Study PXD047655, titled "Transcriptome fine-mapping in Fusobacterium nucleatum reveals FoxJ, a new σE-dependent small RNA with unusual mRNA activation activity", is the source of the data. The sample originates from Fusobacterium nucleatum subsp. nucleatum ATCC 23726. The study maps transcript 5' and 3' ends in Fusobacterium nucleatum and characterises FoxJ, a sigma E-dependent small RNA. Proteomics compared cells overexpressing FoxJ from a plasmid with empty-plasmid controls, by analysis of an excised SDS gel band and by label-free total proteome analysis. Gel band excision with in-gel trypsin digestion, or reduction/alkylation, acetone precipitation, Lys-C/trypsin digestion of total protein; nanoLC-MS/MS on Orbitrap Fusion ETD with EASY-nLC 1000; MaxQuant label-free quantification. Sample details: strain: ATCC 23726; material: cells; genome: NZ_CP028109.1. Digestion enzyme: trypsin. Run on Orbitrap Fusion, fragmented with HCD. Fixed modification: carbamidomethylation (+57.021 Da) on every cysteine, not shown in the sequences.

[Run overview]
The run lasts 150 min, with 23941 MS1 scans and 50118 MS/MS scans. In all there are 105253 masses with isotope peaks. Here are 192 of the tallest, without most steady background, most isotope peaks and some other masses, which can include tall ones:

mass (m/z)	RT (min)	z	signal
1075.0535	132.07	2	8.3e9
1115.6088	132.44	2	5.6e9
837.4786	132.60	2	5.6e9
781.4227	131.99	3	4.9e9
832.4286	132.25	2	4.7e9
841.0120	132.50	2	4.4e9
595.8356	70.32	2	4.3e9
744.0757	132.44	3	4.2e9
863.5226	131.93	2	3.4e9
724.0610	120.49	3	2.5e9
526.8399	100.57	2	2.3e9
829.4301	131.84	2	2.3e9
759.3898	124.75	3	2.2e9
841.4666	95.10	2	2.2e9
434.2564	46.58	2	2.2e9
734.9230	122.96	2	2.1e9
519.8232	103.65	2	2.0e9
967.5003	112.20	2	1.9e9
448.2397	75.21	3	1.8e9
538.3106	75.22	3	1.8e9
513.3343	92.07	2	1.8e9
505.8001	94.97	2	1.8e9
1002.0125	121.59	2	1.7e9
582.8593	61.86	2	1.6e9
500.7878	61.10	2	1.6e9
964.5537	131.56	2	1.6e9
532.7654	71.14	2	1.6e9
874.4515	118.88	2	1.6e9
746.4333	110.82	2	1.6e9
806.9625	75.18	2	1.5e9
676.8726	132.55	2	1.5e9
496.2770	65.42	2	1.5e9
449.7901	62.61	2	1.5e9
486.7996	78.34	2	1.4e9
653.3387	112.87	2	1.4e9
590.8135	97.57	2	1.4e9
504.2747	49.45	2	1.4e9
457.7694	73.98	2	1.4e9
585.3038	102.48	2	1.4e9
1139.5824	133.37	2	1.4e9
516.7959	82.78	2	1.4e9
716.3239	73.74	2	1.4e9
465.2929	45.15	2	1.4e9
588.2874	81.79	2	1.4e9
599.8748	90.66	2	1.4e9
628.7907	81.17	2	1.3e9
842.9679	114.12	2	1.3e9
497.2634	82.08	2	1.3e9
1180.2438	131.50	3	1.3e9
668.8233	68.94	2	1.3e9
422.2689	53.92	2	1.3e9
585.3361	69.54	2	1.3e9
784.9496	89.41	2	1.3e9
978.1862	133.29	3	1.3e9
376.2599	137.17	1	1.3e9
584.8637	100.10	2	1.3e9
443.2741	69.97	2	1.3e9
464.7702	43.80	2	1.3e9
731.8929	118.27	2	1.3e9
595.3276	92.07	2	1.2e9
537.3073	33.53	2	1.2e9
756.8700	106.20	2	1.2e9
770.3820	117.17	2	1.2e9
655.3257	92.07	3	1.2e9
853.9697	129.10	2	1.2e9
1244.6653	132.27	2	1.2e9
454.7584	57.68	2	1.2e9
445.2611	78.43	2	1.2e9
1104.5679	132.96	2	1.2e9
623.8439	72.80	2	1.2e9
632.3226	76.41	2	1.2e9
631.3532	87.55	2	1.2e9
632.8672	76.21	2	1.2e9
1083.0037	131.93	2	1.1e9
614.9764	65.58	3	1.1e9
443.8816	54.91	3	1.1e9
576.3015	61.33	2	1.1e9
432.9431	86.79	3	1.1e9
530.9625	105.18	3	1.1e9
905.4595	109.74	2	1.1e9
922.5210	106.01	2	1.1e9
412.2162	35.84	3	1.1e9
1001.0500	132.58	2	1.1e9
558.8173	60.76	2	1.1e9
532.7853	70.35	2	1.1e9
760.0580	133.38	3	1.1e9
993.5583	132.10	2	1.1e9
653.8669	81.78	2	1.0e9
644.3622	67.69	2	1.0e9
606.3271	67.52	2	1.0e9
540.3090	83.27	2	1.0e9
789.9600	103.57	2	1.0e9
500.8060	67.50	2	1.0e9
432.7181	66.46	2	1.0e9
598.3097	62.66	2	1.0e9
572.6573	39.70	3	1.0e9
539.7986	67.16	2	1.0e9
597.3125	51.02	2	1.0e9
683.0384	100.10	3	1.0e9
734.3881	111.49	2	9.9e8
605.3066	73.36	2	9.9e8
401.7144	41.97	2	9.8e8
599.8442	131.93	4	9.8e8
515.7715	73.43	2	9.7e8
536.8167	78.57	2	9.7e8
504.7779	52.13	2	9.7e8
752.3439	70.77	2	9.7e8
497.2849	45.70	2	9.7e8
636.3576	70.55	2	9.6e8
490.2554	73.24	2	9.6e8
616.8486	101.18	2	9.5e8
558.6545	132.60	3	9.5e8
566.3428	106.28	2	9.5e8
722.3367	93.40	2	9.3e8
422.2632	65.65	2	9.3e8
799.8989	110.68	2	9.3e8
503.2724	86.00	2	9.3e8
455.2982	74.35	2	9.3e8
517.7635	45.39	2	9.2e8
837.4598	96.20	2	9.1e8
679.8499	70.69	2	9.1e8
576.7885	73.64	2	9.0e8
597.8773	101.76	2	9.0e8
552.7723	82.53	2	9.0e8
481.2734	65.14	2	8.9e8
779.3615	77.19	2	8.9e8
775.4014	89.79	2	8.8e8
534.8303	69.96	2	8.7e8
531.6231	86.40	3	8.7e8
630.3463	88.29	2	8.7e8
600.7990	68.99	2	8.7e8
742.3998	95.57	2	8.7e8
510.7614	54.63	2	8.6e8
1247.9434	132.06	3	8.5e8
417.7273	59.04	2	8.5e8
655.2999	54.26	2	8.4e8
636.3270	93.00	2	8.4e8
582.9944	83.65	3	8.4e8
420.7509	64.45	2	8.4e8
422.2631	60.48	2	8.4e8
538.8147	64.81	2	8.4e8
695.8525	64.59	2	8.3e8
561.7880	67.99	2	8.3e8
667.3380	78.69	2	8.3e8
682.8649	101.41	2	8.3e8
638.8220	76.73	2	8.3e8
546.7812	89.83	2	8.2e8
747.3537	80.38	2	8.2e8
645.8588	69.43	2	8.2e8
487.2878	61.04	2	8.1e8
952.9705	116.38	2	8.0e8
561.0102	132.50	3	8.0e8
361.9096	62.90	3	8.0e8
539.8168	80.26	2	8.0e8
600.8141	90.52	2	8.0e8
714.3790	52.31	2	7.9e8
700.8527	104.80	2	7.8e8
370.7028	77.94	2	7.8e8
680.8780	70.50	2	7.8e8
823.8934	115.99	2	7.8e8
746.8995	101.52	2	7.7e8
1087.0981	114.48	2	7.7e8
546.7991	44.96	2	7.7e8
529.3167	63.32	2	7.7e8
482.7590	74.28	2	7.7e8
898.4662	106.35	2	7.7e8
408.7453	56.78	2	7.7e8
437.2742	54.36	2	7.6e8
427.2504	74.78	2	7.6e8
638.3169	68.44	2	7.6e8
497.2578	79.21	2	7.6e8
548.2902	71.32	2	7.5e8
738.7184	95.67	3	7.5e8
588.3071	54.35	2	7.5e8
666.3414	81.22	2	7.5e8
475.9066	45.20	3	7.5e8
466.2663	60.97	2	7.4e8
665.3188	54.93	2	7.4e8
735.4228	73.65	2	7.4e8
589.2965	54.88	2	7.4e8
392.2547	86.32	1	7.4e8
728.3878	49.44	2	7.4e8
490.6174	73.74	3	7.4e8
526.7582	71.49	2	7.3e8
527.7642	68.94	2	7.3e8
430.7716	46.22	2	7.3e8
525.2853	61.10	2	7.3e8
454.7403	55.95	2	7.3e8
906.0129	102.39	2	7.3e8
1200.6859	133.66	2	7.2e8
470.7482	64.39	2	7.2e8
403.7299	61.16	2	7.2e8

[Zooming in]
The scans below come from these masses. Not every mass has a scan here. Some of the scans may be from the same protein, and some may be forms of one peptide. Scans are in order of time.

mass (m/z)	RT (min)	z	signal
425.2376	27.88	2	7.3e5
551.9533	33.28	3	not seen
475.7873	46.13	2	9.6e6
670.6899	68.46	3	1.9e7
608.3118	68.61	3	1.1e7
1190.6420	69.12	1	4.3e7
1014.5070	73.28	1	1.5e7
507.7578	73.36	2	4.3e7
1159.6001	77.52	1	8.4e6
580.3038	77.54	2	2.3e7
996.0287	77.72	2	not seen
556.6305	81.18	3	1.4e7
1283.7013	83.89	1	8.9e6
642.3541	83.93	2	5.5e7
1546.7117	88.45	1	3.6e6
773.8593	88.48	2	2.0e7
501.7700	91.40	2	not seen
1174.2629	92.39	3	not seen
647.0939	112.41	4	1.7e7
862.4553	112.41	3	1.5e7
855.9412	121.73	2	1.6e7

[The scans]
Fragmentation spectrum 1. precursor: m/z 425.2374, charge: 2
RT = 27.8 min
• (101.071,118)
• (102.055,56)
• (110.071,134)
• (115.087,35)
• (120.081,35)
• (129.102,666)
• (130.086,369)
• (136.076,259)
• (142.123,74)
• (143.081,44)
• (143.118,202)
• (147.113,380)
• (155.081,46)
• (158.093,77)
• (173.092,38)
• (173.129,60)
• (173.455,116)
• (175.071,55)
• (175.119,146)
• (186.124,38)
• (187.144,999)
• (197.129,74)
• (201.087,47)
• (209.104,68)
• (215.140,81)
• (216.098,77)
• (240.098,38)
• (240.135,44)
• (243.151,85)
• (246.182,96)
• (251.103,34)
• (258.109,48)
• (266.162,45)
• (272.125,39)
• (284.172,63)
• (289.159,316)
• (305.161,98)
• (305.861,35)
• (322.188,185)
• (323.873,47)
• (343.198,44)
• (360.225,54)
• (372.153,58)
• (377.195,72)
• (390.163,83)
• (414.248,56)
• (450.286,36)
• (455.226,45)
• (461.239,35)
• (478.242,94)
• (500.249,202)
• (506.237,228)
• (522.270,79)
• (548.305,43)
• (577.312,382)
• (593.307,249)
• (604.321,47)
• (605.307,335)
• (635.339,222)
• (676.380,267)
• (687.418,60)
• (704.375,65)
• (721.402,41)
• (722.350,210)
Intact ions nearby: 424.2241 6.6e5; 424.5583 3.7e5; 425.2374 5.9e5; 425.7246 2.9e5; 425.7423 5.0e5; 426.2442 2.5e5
Match: TISSTNVK - firm
Protein: Autotransporter domain-containing protein (C7Y58_04335, A0ABM6TPN3)
Annotated peaks: 129.102 is y1-18, 130.086 is y1-17, 147.113 is y1, 187.144 is a2, 197.129 is b2-18, 215.140 is b2, 246.182 is y2, 343.198 is y3-17, 360.225 is y3, 390.163 is SSTN internal, 548.305 is y5, 635.339 is y6

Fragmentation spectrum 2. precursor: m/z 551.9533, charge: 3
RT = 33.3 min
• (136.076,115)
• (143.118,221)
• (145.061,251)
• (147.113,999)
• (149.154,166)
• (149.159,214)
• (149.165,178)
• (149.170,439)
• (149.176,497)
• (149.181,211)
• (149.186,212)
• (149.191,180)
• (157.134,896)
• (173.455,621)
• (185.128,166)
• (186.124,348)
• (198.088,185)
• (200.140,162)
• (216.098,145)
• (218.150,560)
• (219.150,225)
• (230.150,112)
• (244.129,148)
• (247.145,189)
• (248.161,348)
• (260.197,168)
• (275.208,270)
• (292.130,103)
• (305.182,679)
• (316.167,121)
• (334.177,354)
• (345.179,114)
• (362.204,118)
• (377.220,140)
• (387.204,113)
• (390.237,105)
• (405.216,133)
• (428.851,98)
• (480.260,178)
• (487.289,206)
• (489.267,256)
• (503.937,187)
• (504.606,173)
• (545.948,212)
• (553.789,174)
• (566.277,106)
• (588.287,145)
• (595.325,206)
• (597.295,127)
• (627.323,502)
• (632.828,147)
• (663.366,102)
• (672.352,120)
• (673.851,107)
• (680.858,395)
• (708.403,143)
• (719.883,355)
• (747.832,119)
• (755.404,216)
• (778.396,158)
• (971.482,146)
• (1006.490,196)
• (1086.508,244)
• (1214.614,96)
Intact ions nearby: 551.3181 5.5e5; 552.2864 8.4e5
Match: GSAGKFEGK[Methyl]DTTVNTK - good
Protein: Autotransporter domain-containing protein (C7Y58_04335, A0ABM6TPN3)
Annotated peaks: 145.061 is b2, 147.113 is y1, 198.088 is b3-18, 216.098 is b3, 230.150 is y2-18, 248.161 is y2, 345.179 is y3-17, 362.204 is y3, 387.204 is KFE-18 internal, 405.216 is KFE internal, 480.260 is y9-18^2+, 489.267 is y9^2+, 503.937 is y14^3+, 545.948 is p-18^3+, 553.789 is y10^2+, 588.287 is b12-18^2+, 597.295 is b12^2+, 627.323 is y11^2+, 663.366 is y6, 719.883 is y13^2+, 755.404 is y14^2+, 778.396 is y7

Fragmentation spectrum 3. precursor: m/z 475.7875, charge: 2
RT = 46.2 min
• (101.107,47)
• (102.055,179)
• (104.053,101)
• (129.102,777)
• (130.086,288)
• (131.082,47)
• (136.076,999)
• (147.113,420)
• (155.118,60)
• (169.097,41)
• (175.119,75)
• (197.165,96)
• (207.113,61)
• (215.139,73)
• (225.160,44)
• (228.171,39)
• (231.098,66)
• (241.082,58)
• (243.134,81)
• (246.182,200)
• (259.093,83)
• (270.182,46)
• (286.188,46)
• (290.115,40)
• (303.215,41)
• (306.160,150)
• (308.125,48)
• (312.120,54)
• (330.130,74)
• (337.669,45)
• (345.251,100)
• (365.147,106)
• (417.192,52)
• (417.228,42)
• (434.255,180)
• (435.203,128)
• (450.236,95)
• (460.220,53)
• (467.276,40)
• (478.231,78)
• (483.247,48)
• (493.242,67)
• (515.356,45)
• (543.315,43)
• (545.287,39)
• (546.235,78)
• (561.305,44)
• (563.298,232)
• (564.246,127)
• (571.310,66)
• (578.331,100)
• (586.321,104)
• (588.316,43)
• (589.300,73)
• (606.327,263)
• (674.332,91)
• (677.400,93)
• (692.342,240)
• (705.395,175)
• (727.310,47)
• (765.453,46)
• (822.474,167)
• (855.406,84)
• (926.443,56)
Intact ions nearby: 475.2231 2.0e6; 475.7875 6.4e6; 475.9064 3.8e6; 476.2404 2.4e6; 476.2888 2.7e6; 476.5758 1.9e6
Match: KGSYGIVVK - firm
Protein: Autotransporter domain-containing protein (C7Y58_04335, A0ABM6TPN3)
Annotated peaks: 101.107 is a1, 129.102 is y1-18, 130.086 is y1-17, 136.076 is Y immonium, 147.113 is y1, 169.097 is b2-17, 228.171 is y2-18, 246.182 is y2, 270.182 is GIV internal, 290.115 is GSY-18 internal, 308.125 is GSY internal, 345.251 is y3, 365.147 is GSYG internal, 467.276 is p-17^2+, 493.242 is b5, 515.356 is y5, 578.331 is a6, 588.316 is b6-18, 589.300 is b6-17, 606.327 is b6, 677.400 is a7, 705.395 is b7, 765.453 is y7, 822.474 is y8
Probable co-eluting peptide: KIEEAYEEMRK [z=3] - 303.215 is y2, 434.255 is y3, 563.298 is y4, 571.310 is b5, 692.342 is y5, 855.406 is y6, 926.443 is y7

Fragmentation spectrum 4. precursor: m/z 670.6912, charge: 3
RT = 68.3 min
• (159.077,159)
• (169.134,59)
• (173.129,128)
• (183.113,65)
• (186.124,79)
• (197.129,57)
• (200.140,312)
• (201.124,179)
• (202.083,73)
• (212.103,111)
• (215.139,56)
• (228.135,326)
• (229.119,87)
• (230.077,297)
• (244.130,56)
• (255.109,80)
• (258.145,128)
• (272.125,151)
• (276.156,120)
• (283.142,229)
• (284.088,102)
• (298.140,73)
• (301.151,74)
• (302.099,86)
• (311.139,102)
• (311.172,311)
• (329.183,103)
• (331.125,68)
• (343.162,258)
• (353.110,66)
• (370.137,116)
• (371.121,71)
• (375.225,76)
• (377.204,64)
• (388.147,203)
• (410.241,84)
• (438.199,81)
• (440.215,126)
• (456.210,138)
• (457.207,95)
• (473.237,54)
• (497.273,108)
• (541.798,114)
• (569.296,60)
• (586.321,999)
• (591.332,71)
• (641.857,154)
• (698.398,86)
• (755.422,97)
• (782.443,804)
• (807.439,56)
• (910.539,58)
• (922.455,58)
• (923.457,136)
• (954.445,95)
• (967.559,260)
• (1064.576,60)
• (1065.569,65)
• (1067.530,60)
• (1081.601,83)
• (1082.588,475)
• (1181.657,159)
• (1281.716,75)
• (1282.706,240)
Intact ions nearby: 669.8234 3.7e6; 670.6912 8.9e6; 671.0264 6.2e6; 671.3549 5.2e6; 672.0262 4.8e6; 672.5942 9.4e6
Match: GTNDINITVN[Deamidated]GKPVPNVEK - firm
Protein: Autotransporter domain-containing protein (C7Y58_04335, A0ABM6TPN3)
Annotated peaks: 159.077 is b2, 169.134 is PV-28 internal, 173.129 is TV-28 internal, 183.113 is TV-18 internal, 186.124 is GK internal, 197.129 is PV internal, 200.140 is IN-28 internal, 201.124 is TV internal, 202.083 is ND-28 internal, 212.103 is PN internal, 215.139 is IT internal, 228.135 is IN internal, 229.119 is DI internal, 230.077 is ND internal, 255.109 is b3-18, 258.145 is y2-18, 272.125 is VN[Deamidated]G internal, 276.156 is y2, 301.151 is N[Deamidated]GK internal, 311.172 is VPN internal, 329.183 is NIT internal, 331.125 is TND internal, 343.162 is NDI internal, 370.137 is b4-18, 371.121 is b4-17, 375.225 is y3, 388.147 is b4, 410.241 is VPNV internal, 440.215 is PNVE internal, 457.207 is NDIN internal, 541.798 is y10^2+, 569.296 is y5-17, 586.321 is y5, 591.332 is y11^2+, 641.857 is y12^2+, 698.398 is y13^2+, 755.422 is y14^2+, 782.443 is y7, 910.539 is y8, 967.559 is y9, 1064.576 is y10-18, 1065.569 is y10-17, 1082.588 is y10, 1181.657 is y11, 1282.706 is y12

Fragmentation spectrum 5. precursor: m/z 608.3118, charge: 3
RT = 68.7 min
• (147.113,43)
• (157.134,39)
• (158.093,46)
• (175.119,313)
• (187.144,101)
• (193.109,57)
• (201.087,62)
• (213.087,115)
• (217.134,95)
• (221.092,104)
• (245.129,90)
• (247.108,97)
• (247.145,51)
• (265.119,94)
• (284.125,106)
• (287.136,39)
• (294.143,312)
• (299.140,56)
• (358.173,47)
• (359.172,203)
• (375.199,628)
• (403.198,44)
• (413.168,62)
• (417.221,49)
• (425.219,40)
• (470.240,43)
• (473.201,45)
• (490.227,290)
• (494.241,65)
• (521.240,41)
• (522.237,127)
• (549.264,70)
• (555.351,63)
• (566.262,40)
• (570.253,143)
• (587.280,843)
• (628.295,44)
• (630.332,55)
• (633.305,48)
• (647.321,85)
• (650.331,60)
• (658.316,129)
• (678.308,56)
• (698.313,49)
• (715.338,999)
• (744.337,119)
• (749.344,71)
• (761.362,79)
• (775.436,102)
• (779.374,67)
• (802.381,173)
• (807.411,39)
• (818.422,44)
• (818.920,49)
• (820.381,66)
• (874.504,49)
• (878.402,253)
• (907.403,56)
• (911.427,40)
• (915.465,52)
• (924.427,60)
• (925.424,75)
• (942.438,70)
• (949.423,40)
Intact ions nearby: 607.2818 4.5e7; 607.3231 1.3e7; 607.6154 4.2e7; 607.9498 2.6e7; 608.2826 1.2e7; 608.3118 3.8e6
Match: KAELLYGVEAAENSNSK - good
Protein: Autotransporter domain-containing protein (C7Y58_04335, A0ABM6TPN3)
Annotated peaks: 147.113 is y1, 549.264 is y5, 555.351 is b5, 678.308 is y6, 749.344 is y7, 775.436 is b7, 820.381 is y8, 874.504 is b8, 949.423 is y9
Probable co-eluting peptide: EYKPFNYYGAPDAER [z=3] - 175.119 is y1, 375.199 is y3, 490.227 is y4, 587.280 is y5, 658.316 is y6, 715.338 is y7, 779.374 is b6, 878.402 is y8, 942.438 is b7

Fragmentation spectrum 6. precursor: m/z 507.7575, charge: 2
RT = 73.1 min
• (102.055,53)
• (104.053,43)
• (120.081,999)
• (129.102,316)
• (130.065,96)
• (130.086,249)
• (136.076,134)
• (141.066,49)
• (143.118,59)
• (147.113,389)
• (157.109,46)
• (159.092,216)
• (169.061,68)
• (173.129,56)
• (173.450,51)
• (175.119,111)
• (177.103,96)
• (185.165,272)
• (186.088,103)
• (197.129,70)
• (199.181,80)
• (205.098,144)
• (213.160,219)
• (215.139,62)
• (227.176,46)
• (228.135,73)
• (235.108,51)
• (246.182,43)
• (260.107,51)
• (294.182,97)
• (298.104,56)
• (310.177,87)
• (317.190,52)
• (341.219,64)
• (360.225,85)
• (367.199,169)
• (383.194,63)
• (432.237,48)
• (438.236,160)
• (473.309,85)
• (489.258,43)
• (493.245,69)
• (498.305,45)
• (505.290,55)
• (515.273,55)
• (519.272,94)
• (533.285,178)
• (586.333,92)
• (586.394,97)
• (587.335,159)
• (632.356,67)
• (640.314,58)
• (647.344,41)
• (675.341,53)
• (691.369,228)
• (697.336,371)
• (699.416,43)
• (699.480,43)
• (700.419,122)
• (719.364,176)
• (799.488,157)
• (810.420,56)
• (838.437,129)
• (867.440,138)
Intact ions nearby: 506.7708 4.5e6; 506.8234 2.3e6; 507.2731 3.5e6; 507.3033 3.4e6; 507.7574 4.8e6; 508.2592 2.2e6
Match: FGIGMAAGYK - firm
Protein: Autotransporter domain-containing protein (C7Y58_04335, A0ABM6TPN3)
Annotated peaks: 104.053 is M immonium, 120.081 is F immonium, 129.102 is y1-18, 130.086 is y1-17, 136.076 is Y immonium, 147.113 is y1, 177.103 is a2, 205.098 is b2, 228.135 is GIG internal, 260.107 is GMA internal, 310.177 is y2, 367.199 is y3, 438.236 is y4, 640.314 is y6, 697.336 is y7, 810.420 is y8, 867.440 is y9

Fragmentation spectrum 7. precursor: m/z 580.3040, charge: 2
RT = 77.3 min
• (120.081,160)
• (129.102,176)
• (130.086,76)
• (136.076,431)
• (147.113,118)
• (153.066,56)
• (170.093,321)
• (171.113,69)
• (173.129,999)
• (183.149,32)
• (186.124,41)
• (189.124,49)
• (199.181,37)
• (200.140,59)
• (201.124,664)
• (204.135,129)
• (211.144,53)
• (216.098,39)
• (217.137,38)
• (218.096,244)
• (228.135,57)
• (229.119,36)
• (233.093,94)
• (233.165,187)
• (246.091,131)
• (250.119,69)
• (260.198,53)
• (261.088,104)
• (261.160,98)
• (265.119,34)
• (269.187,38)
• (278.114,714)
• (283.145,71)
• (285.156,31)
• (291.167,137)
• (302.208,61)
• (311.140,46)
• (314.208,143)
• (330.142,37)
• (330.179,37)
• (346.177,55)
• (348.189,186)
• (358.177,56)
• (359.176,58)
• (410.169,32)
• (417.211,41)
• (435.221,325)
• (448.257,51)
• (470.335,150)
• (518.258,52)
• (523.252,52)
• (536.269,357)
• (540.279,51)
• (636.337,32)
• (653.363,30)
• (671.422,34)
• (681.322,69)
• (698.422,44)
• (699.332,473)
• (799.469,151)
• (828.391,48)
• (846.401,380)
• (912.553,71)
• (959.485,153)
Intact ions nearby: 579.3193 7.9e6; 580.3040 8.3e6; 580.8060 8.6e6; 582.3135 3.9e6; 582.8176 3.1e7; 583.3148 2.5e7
Match: SLLFYTSGSGK - firm
Protein: Autotransporter domain-containing protein (C7Y58_04335, A0ABM6TPN3)
Annotated peaks: 120.081 is F immonium, 129.102 is y1-18, 130.086 is y1-17, 136.076 is Y immonium, 147.113 is y1, 173.129 is a2, 186.124 is y2-18, 201.124 is b2, 204.135 is y2, 233.165 is LF-28 internal, 261.160 is LF internal, 265.119 is YT internal, 283.145 is FY-28 internal, 291.167 is y3, 311.140 is FY internal, 314.208 is b3, 330.179 is y4-18, 348.189 is y4, 417.211 is y5-18, 435.221 is y5, 518.258 is y6-18, 536.269 is y6, 681.322 is y7-18, 699.332 is y7, 828.391 is y8-18, 846.401 is y8, 959.485 is y9
Probable co-eluting peptide: NMITNNPLIK [z=2] - 246.091 is b2, 260.198 is y2, 359.176 is b3, 470.335 is y4, 698.422 is y6, 799.469 is y7, 912.553 is y8

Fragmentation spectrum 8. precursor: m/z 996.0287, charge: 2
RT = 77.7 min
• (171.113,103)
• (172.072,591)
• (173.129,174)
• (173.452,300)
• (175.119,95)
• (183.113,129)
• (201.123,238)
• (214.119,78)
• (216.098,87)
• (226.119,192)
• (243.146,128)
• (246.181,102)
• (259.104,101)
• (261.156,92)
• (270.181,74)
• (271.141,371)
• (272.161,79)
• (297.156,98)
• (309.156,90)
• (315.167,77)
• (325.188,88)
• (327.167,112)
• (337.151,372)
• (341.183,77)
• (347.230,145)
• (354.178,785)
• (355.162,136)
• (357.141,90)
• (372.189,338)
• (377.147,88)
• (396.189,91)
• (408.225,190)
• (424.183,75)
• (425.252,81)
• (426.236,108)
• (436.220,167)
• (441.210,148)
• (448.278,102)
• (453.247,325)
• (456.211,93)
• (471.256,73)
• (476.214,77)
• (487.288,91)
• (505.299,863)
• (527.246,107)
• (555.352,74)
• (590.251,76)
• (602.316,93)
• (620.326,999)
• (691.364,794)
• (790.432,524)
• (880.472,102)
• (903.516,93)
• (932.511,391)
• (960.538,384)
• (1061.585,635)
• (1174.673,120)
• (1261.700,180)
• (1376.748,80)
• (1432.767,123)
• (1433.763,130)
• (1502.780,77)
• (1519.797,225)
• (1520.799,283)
Match: GNVTVSGNSITGIVAN[Deamidated]GTTVK selected as M+1 - good
Protein: Autotransporter domain-containing protein (C7Y58_04335, A0ABM6TPN3)
Annotated peaks: 171.113 is GI internal, 172.072 is b2, 173.129 is VT-28 internal, 183.113 is VT-18 internal, 201.123 is VT internal, 214.119 is NV internal, 243.146 is a3, 246.181 is y2, 259.104 is SGN internal, 270.181 is GIV internal, 271.141 is b3, 272.161 is ITG internal, 297.156 is NVT-18 internal, 315.167 is NVT internal, 347.230 is y3, 354.178 is b4-18, 355.162 is b4-17, 372.189 is b4, 448.278 is y4, 453.247 is b5-18, 471.256 is b5, 487.288 is y5-18, 505.299 is y5, 602.316 is y6-18, 620.326 is y6, 691.364 is y7, 790.432 is y8, 903.516 is y9, 960.538 is y10, 1061.585 is y11, 1174.673 is y12, 1261.700 is y13, 1432.767 is y15, 1433.763 is y15 13C, 1502.780 is y16-17, 1519.797 is y16, 1520.799 is y16 13C

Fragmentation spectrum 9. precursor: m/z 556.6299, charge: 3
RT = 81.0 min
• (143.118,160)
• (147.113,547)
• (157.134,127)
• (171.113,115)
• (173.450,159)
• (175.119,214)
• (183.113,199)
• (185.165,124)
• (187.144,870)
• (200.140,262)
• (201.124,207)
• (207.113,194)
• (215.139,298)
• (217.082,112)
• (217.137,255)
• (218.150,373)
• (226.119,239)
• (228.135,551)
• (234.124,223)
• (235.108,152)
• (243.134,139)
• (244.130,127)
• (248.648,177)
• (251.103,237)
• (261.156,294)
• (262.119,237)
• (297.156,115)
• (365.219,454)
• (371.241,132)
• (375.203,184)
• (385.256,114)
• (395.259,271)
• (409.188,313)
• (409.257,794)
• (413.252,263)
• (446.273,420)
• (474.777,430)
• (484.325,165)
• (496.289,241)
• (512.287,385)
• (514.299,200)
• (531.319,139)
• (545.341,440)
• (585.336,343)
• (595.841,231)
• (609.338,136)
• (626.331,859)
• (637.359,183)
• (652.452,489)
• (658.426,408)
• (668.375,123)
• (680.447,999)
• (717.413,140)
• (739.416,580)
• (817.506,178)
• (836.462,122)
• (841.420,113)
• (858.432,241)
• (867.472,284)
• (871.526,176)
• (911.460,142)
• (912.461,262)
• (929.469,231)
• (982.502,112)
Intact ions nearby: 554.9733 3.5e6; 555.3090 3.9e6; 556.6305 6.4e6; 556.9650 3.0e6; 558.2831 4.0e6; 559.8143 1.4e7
Match: KANVTATDGAINFFAK - firm
Protein: Autotransporter domain-containing protein (C7Y58_04335, A0ABM6TPN3)
Annotated peaks: 147.113 is y1, 183.113 is y3^2+, 200.140 is b2, 201.124 is y2-17, 218.150 is y2, 248.648 is b5-18^2+, 297.156 is b3-17, 365.219 is y3, 375.203 is INF internal, 385.256 is a4, 409.188 is NFF internal, 413.252 is b4, 496.289 is b5-18, 512.287 is y4, 514.299 is b5, 585.336 is b6, 626.331 is y5, 668.375 is b7-18, 739.416 is y6, 858.432 is b9, 867.472 is y8, 911.460 is b10-18, 929.469 is b10, 982.502 is y9

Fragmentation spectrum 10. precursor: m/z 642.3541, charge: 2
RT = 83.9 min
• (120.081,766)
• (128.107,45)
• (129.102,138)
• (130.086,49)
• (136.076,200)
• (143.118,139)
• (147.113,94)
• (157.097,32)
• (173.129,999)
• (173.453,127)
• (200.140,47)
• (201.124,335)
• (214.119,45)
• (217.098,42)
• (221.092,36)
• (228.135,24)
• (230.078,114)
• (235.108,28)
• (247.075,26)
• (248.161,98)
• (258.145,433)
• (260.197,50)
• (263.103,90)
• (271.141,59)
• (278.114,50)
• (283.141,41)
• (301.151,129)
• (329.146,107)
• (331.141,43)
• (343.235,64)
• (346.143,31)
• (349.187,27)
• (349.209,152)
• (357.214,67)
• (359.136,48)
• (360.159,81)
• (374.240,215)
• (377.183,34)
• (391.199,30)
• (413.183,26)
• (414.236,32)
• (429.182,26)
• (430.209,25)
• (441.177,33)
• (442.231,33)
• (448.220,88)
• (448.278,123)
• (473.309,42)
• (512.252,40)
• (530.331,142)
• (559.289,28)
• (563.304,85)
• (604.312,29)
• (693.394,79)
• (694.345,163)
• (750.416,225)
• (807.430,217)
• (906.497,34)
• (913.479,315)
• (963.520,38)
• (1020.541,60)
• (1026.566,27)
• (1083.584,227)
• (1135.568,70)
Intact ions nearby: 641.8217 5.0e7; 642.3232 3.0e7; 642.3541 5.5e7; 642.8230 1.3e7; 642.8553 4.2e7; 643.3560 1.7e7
Match: TVGIYGYGVNLK - firm
Protein: Autotransporter domain-containing protein (C7Y58_04335, A0ABM6TPN3)
Annotated peaks: 129.102 is y1-18, 130.086 is y1-17, 136.076 is Y immonium, 147.113 is y1, 157.097 is VG internal, 173.129 is a2, 200.140 is NL-28 internal, 201.124 is b2, 214.119 is VN internal, 221.092 is YG internal, 228.135 is NL internal, 258.145 is b3, 260.197 is y2, 271.141 is GVN internal, 278.114 is GYG internal, 357.214 is y3-17, 374.240 is y3, 377.183 is GYGV internal, 391.199 is GIYG internal, 441.177 is YGYG internal, 473.309 is y4, 530.331 is y5, 693.394 is y6, 750.416 is y7, 913.479 is y8, 1026.566 is y9, 1083.584 is y10

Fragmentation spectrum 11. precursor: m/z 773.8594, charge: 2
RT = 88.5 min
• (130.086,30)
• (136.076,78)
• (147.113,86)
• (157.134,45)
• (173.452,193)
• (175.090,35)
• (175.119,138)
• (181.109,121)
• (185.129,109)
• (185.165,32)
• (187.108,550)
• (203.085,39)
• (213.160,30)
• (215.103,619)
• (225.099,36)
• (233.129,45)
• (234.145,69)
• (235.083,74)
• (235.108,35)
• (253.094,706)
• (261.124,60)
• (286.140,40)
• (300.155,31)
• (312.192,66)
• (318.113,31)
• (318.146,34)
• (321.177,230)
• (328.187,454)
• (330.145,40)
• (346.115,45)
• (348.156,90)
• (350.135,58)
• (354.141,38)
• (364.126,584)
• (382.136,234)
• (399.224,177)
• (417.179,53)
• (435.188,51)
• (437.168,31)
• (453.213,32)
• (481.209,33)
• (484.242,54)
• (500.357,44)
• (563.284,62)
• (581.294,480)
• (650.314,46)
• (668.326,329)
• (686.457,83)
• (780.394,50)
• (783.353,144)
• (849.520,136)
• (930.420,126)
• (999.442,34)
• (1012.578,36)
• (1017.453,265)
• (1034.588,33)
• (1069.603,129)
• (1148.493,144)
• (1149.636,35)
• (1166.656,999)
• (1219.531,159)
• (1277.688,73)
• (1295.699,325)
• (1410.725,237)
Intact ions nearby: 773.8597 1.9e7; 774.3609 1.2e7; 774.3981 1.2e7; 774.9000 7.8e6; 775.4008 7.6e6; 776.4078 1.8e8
Match: DVIAMSFDSPYSSK - firm
Protein: Autotransporter domain-containing protein (C7Y58_04335, A0ABM6TPN3)
Annotated peaks: 130.086 is y1-17, 136.076 is Y immonium, 147.113 is y1, 157.134 is IA-28 internal, 175.090 is AM-28 internal, 185.129 is IA internal, 185.165 is VI-28 internal, 187.108 is a2, 203.085 is AM internal, 213.160 is VI internal, 215.103 is b2, 233.129 is PY-28 internal, 234.145 is y2, 235.108 is SF internal, 261.124 is PY internal, 321.177 is y3, 328.187 is b3, 330.145 is SPY-18 internal, 348.156 is SPY internal, 350.135 is SFD internal, 399.224 is b4, 435.188 is SPYS internal, 437.168 is SFDS internal, 484.242 is y4, 563.284 is y5-18, 581.294 is y5, 650.314 is y6-18, 668.326 is y6, 783.353 is y7, 930.420 is y8, 999.442 is y9-18, 1017.453 is y9, 1148.493 is y10, 1219.531 is y11
Probable co-eluting peptide: HDEPGYYSVLLVR [z=2] - 175.119 is y1, 253.094 is b2, 382.136 is b3, 500.357 is y4, 686.457 is y6, 849.520 is y7, 1012.578 is y8, 1069.603 is y9, 1166.656 is y10, 1295.699 is y11, 1410.725 is y12

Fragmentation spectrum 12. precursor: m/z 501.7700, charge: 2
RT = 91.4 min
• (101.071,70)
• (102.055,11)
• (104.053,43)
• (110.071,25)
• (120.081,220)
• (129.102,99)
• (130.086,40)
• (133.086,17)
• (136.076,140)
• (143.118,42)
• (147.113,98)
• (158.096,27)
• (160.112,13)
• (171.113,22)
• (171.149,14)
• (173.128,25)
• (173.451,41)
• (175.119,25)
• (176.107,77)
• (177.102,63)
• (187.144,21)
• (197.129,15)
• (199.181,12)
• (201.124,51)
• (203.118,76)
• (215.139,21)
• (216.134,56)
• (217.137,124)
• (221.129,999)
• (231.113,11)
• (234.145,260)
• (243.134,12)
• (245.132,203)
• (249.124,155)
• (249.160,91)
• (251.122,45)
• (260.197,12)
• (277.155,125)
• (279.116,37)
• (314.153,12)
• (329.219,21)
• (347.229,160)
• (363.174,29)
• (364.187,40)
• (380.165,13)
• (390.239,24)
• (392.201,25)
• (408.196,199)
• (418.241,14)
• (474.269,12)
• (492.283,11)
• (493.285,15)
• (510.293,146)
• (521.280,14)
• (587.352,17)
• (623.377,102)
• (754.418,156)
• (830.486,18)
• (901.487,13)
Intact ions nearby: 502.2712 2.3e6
Match: TFMLYLSK - firm
Protein: Autotransporter domain-containing protein (C7Y58_04335, A0ABM6TPN3)
Annotated peaks: 104.053 is M immonium, 120.081 is F immonium, 129.102 is y1-18, 130.086 is y1-17, 136.076 is Y immonium, 147.113 is y1, 173.128 is LS-28 internal, 201.124 is LS internal, 216.134 is y2-18, 217.137 is ML-28 internal, 221.129 is a2, 231.113 is b2-18, 234.145 is y2, 245.132 is ML internal, 249.124 is b2, 249.160 is LY-28 internal, 251.122 is FM-28 internal, 277.155 is LY internal, 279.116 is FM internal, 329.219 is y3-18, 347.229 is y3, 364.187 is YLS internal, 380.165 is b3, 390.239 is LYL internal, 392.201 is FML internal, 408.196 is MLY internal, 492.283 is y4-18, 510.293 is y4, 521.280 is MLYL internal, 623.377 is y5, 754.418 is y6, 901.487 is y7

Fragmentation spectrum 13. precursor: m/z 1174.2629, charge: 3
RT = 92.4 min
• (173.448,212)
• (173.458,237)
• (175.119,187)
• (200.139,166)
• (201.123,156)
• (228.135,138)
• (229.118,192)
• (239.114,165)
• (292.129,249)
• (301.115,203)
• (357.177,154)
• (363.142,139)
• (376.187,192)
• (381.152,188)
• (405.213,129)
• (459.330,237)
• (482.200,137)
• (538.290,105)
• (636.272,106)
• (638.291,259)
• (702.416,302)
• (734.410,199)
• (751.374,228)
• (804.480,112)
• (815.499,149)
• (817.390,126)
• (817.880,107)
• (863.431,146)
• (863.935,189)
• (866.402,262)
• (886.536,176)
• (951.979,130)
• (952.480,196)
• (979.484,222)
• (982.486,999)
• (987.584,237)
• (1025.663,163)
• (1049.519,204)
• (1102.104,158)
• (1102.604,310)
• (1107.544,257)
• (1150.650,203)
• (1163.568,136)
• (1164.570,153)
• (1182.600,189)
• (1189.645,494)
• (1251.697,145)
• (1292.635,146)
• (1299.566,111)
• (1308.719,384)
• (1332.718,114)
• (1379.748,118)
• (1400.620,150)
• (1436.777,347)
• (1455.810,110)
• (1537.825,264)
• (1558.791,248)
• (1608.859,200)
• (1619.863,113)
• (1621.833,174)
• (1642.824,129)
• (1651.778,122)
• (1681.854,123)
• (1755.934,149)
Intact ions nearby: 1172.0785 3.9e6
Match: NEHTGVIDLQGENSTGIFATGAGTYTAINEGK[Methyl]IK - fair or NEHTGVIDLQGENSTGIFATGAGTYTAINEGKIK[Methyl] - speculative
Protein: Autotransporter domain-containing protein (C7Y58_04335, A0ABM6TPN3)
Annotated peaks, assuming the first: 301.115 is GEN internal, 357.177 is DLQ internal, 363.142 is b3-18, 376.187 is b7^2+, 381.152 is b3, 459.330 is y4, 482.200 is b4, 638.291 is b6, 702.416 is y6, 751.374 is b7, 815.499 is y7, 817.880 is b16-18^2+, 866.402 is b8, 886.536 is y8, 979.484 is b9, 987.584 is y9, 1107.544 is b10, 1150.650 is y10, 1164.570 is b11, 1251.697 is y11, 1308.719 is y12, 1379.748 is y13, 1436.777 is y14, 1537.825 is y15, 1608.859 is y16, 1755.934 is y17

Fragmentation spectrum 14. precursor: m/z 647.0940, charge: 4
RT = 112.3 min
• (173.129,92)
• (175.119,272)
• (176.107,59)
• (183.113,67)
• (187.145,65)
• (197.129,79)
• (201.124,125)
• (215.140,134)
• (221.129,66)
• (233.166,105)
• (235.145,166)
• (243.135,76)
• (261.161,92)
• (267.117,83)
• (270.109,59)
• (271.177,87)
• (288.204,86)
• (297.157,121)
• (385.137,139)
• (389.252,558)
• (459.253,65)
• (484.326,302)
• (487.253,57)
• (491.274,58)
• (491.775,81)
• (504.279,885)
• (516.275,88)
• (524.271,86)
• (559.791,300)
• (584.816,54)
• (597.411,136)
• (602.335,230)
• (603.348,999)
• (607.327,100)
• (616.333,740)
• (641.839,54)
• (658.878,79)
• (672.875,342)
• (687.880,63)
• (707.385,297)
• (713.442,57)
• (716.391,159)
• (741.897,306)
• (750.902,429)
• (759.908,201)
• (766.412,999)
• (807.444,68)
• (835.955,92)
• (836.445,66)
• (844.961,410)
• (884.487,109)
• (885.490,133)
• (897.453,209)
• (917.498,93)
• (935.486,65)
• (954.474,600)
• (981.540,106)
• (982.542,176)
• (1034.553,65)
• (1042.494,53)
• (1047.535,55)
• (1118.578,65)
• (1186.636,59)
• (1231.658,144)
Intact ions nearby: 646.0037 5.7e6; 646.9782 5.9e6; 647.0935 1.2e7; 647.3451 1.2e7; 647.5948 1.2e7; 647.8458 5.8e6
Match: VTNPIGHRGDALISSLGMYVDTLR - firm
Protein: Autotransporter domain-containing protein (C7Y58_04335, A0ABM6TPN3)
Annotated peaks: 173.129 is a2, 175.119 is y1, 183.113 is b2-18, 187.145 is TL-28 internal, 197.129 is TL-18 internal, 201.124 is b2, 215.140 is TL internal, 271.177 is y2-17, 288.204 is y2, 297.157 is b3-18, 389.252 is y3, 487.253 is y4-17, 504.279 is y4, 524.271 is b10^2+, 559.791 is b11^2+, 603.348 is y5, 607.327 is b18^3+, 616.333 is b12^2+, 672.875 is b13^2+, 707.385 is b14-18^2+, 716.391 is b14^2+, 750.902 is b15-18^2+, 759.908 is b15^2+, 766.412 is y6, 807.444 is b16-18^2+, 835.955 is b17-18^2+, 836.445 is b17-17^2+, 844.961 is b17^2+, 897.453 is y7, 954.474 is y8, 1047.535 is b10, 1118.578 is b11, 1231.658 is b12

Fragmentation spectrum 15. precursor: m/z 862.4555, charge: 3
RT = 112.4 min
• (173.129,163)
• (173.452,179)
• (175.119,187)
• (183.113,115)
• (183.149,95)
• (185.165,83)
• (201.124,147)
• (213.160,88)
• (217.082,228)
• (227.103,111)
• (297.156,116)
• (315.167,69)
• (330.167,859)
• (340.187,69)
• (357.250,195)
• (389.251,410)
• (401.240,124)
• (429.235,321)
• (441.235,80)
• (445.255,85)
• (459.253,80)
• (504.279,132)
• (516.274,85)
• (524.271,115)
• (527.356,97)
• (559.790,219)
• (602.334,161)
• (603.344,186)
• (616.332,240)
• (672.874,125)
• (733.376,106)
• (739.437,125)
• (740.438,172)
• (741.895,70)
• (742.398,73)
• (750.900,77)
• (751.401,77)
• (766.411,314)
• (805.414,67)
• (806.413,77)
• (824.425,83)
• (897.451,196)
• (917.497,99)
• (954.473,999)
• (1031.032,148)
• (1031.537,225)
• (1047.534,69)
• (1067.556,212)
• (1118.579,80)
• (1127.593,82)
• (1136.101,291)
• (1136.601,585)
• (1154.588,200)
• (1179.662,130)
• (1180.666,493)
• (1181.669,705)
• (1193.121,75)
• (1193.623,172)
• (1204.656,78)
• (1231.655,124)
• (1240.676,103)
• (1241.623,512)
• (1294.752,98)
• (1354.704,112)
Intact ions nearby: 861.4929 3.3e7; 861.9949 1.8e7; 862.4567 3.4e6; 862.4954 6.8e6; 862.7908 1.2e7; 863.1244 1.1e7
The same neutral mass as scan 14, in a different charge state and at about the same time. Recurring here: scan 14's b13^2+, y1, y3, y4, y5, y6, y7 and y8.
Match: VTNPIGHRGDALISSLGMYVDTLR - firm
Protein: Autotransporter domain-containing protein (C7Y58_04335, A0ABM6TPN3)
Annotated peaks: 173.129 is a2, 175.119 is y1, 183.113 is b2-18, 201.124 is b2, 297.156 is b3-18, 315.167 is b3, 389.251 is y3, 401.240 is LISS internal, 504.279 is y4, 524.271 is b10^2+, 559.790 is b11^2+, 603.344 is y5, 616.332 is b12^2+, 672.874 is b13^2+, 750.900 is b15-18^2+, 751.401 is b15-18^2+ 13C, 766.411 is y6, 897.451 is y7, 954.473 is y8, 1031.032 is y19^2+, 1031.537 is y19^2+ 13C, 1047.534 is b10, 1067.556 is y9, 1118.579 is b11, 1127.593 is y21-17^2+, 1136.101 is y21^2+, 1136.601 is y21^2+ 13C, 1154.588 is y10, 1193.121 is y22^2+, 1193.623 is y22^2+ 13C, 1231.655 is b12, 1241.623 is y11, 1354.704 is y12
Probable co-eluting peptide: TDLVIPELTPDGLPLK [z=2] - 217.082 is b2, 330.167 is b3, 357.250 is y3, 429.235 is b4, 527.356 is y5, 739.437 is y7, 1179.662 is y11

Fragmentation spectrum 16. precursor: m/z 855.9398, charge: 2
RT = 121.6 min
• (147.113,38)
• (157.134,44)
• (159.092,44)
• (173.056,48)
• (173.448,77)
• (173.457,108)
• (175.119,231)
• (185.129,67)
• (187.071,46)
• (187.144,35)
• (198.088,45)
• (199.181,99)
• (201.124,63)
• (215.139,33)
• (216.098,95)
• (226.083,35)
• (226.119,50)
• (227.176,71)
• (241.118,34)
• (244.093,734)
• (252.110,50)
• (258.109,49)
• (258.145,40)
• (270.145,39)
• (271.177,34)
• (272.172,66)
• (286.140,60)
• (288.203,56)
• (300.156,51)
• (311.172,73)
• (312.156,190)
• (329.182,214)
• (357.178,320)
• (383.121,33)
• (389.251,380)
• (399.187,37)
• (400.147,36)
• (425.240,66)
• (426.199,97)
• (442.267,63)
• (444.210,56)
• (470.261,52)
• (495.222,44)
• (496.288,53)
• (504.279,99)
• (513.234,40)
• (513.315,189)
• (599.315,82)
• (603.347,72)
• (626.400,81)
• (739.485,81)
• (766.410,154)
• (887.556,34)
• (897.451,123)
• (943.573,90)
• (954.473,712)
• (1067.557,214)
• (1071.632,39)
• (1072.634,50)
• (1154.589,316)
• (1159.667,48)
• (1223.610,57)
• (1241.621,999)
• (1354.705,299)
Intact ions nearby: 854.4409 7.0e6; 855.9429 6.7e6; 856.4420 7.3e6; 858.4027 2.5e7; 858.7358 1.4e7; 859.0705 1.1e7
Compared with scan 15, the neutral mass is about 874.48 Da lighter. Recurring here: scan 15's y5, y6, y7, y8, y9, y10, y11 and y12. Shifted by that mass: that scan's b10 to 173.056 (b2 here), b11 to 244.093 (b3 here), b12 to 357.178 (b4 here).
Match: GDALISSLGMYVDTLR - firm
Protein: Autotransporter domain-containing protein (C7Y58_04335, A0ABM6TPN3)
Annotated peaks: 157.134 is AL-28 internal, 173.056 is b2, 175.119 is y1, 185.129 is AL internal, 187.071 is DA internal, 187.144 is TL-28 internal, 199.181 is LI-28 internal, 201.124 is IS internal, 215.139 is TL internal, 216.098 is a3, 226.083 is b3-18, 227.176 is LI internal, 244.093 is b3, 258.145 is SLG internal, 271.177 is y2-17, 288.203 is y2, 300.156 is DAL internal, 329.182 is a4, 357.178 is b4, 389.251 is y3, 442.267 is a5, 470.261 is b5, 504.279 is y4, 603.347 is y5, 766.410 is y6, 897.451 is y7, 954.473 is y8, 1067.557 is y9, 1154.589 is y10, 1223.610 is y11-18, 1241.621 is y11, 1354.705 is y12

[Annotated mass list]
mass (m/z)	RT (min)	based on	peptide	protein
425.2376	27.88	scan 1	TISSTNVK	Autotransporter domain-containing protein (A0ABM6TPN3)
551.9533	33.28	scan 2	GSAGKFEGK[Methyl]DTTVNTK	Autotransporter domain-containing protein (A0ABM6TPN3)
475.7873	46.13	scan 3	KGSYGIVVK	Autotransporter domain-containing protein (A0ABM6TPN3)
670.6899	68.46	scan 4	GTNDINITVN[Deamidated]GKPVPNVEK	Autotransporter domain-containing protein (A0ABM6TPN3)
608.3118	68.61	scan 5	KAELLYGVEAAENSNSK	Autotransporter domain-containing protein (A0ABM6TPN3)
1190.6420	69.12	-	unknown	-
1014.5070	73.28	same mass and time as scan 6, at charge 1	FGIGMAAGYK	Autotransporter domain-containing protein (A0ABM6TPN3)
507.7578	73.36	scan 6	FGIGMAAGYK	Autotransporter domain-containing protein (A0ABM6TPN3)
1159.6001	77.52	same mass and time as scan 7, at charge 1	SLLFYTSGSGK	Autotransporter domain-containing protein (A0ABM6TPN3)
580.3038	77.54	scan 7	SLLFYTSGSGK	Autotransporter domain-containing protein (A0ABM6TPN3)
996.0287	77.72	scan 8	GNVTVSGNSITGIVAN[Deamidated]GTTVK selected as M+1	Autotransporter domain-containing protein (A0ABM6TPN3)
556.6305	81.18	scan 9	KANVTATDGAINFFAK	Autotransporter domain-containing protein (A0ABM6TPN3)
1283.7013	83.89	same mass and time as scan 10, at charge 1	TVGIYGYGVNLK	Autotransporter domain-containing protein (A0ABM6TPN3)
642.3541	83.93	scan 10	TVGIYGYGVNLK	Autotransporter domain-containing protein (A0ABM6TPN3)
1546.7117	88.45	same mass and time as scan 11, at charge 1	DVIAMSFDSPYSSK	Autotransporter domain-containing protein (A0ABM6TPN3)
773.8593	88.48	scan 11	DVIAMSFDSPYSSK	Autotransporter domain-containing protein (A0ABM6TPN3)
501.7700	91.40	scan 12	TFMLYLSK	Autotransporter domain-containing protein (A0ABM6TPN3)
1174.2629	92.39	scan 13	NEHTGVIDLQGENSTGIFATGAGTYTAINEGK[Methyl]IK (site uncertain)	Autotransporter domain-containing protein (A0ABM6TPN3)
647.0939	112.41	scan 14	VTNPIGHRGDALISSLGMYVDTLR	Autotransporter domain-containing protein (A0ABM6TPN3)
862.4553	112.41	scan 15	VTNPIGHRGDALISSLGMYVDTLR	Autotransporter domain-containing protein (A0ABM6TPN3)
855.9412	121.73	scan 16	GDALISSLGMYVDTLR	Autotransporter domain-containing protein (A0ABM6TPN3)

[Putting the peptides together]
- Scans 1, 2, 3, 4, 5, 6, 7, 8, 9, 10, 11, 12, 13, 14, 15 and 16: 15 peptides of Autotransporter domain-containing protein (C7Y58_04335, A0ABM6TPN3). These scans cover residues 680-687, 762-782, 804-828, 847-862, 880-890, 993-1000, 1171-1184, 1188-1221, 1256-1267, 1438-1447, 1601-1643 and 1658-1674 of its 2105 residues.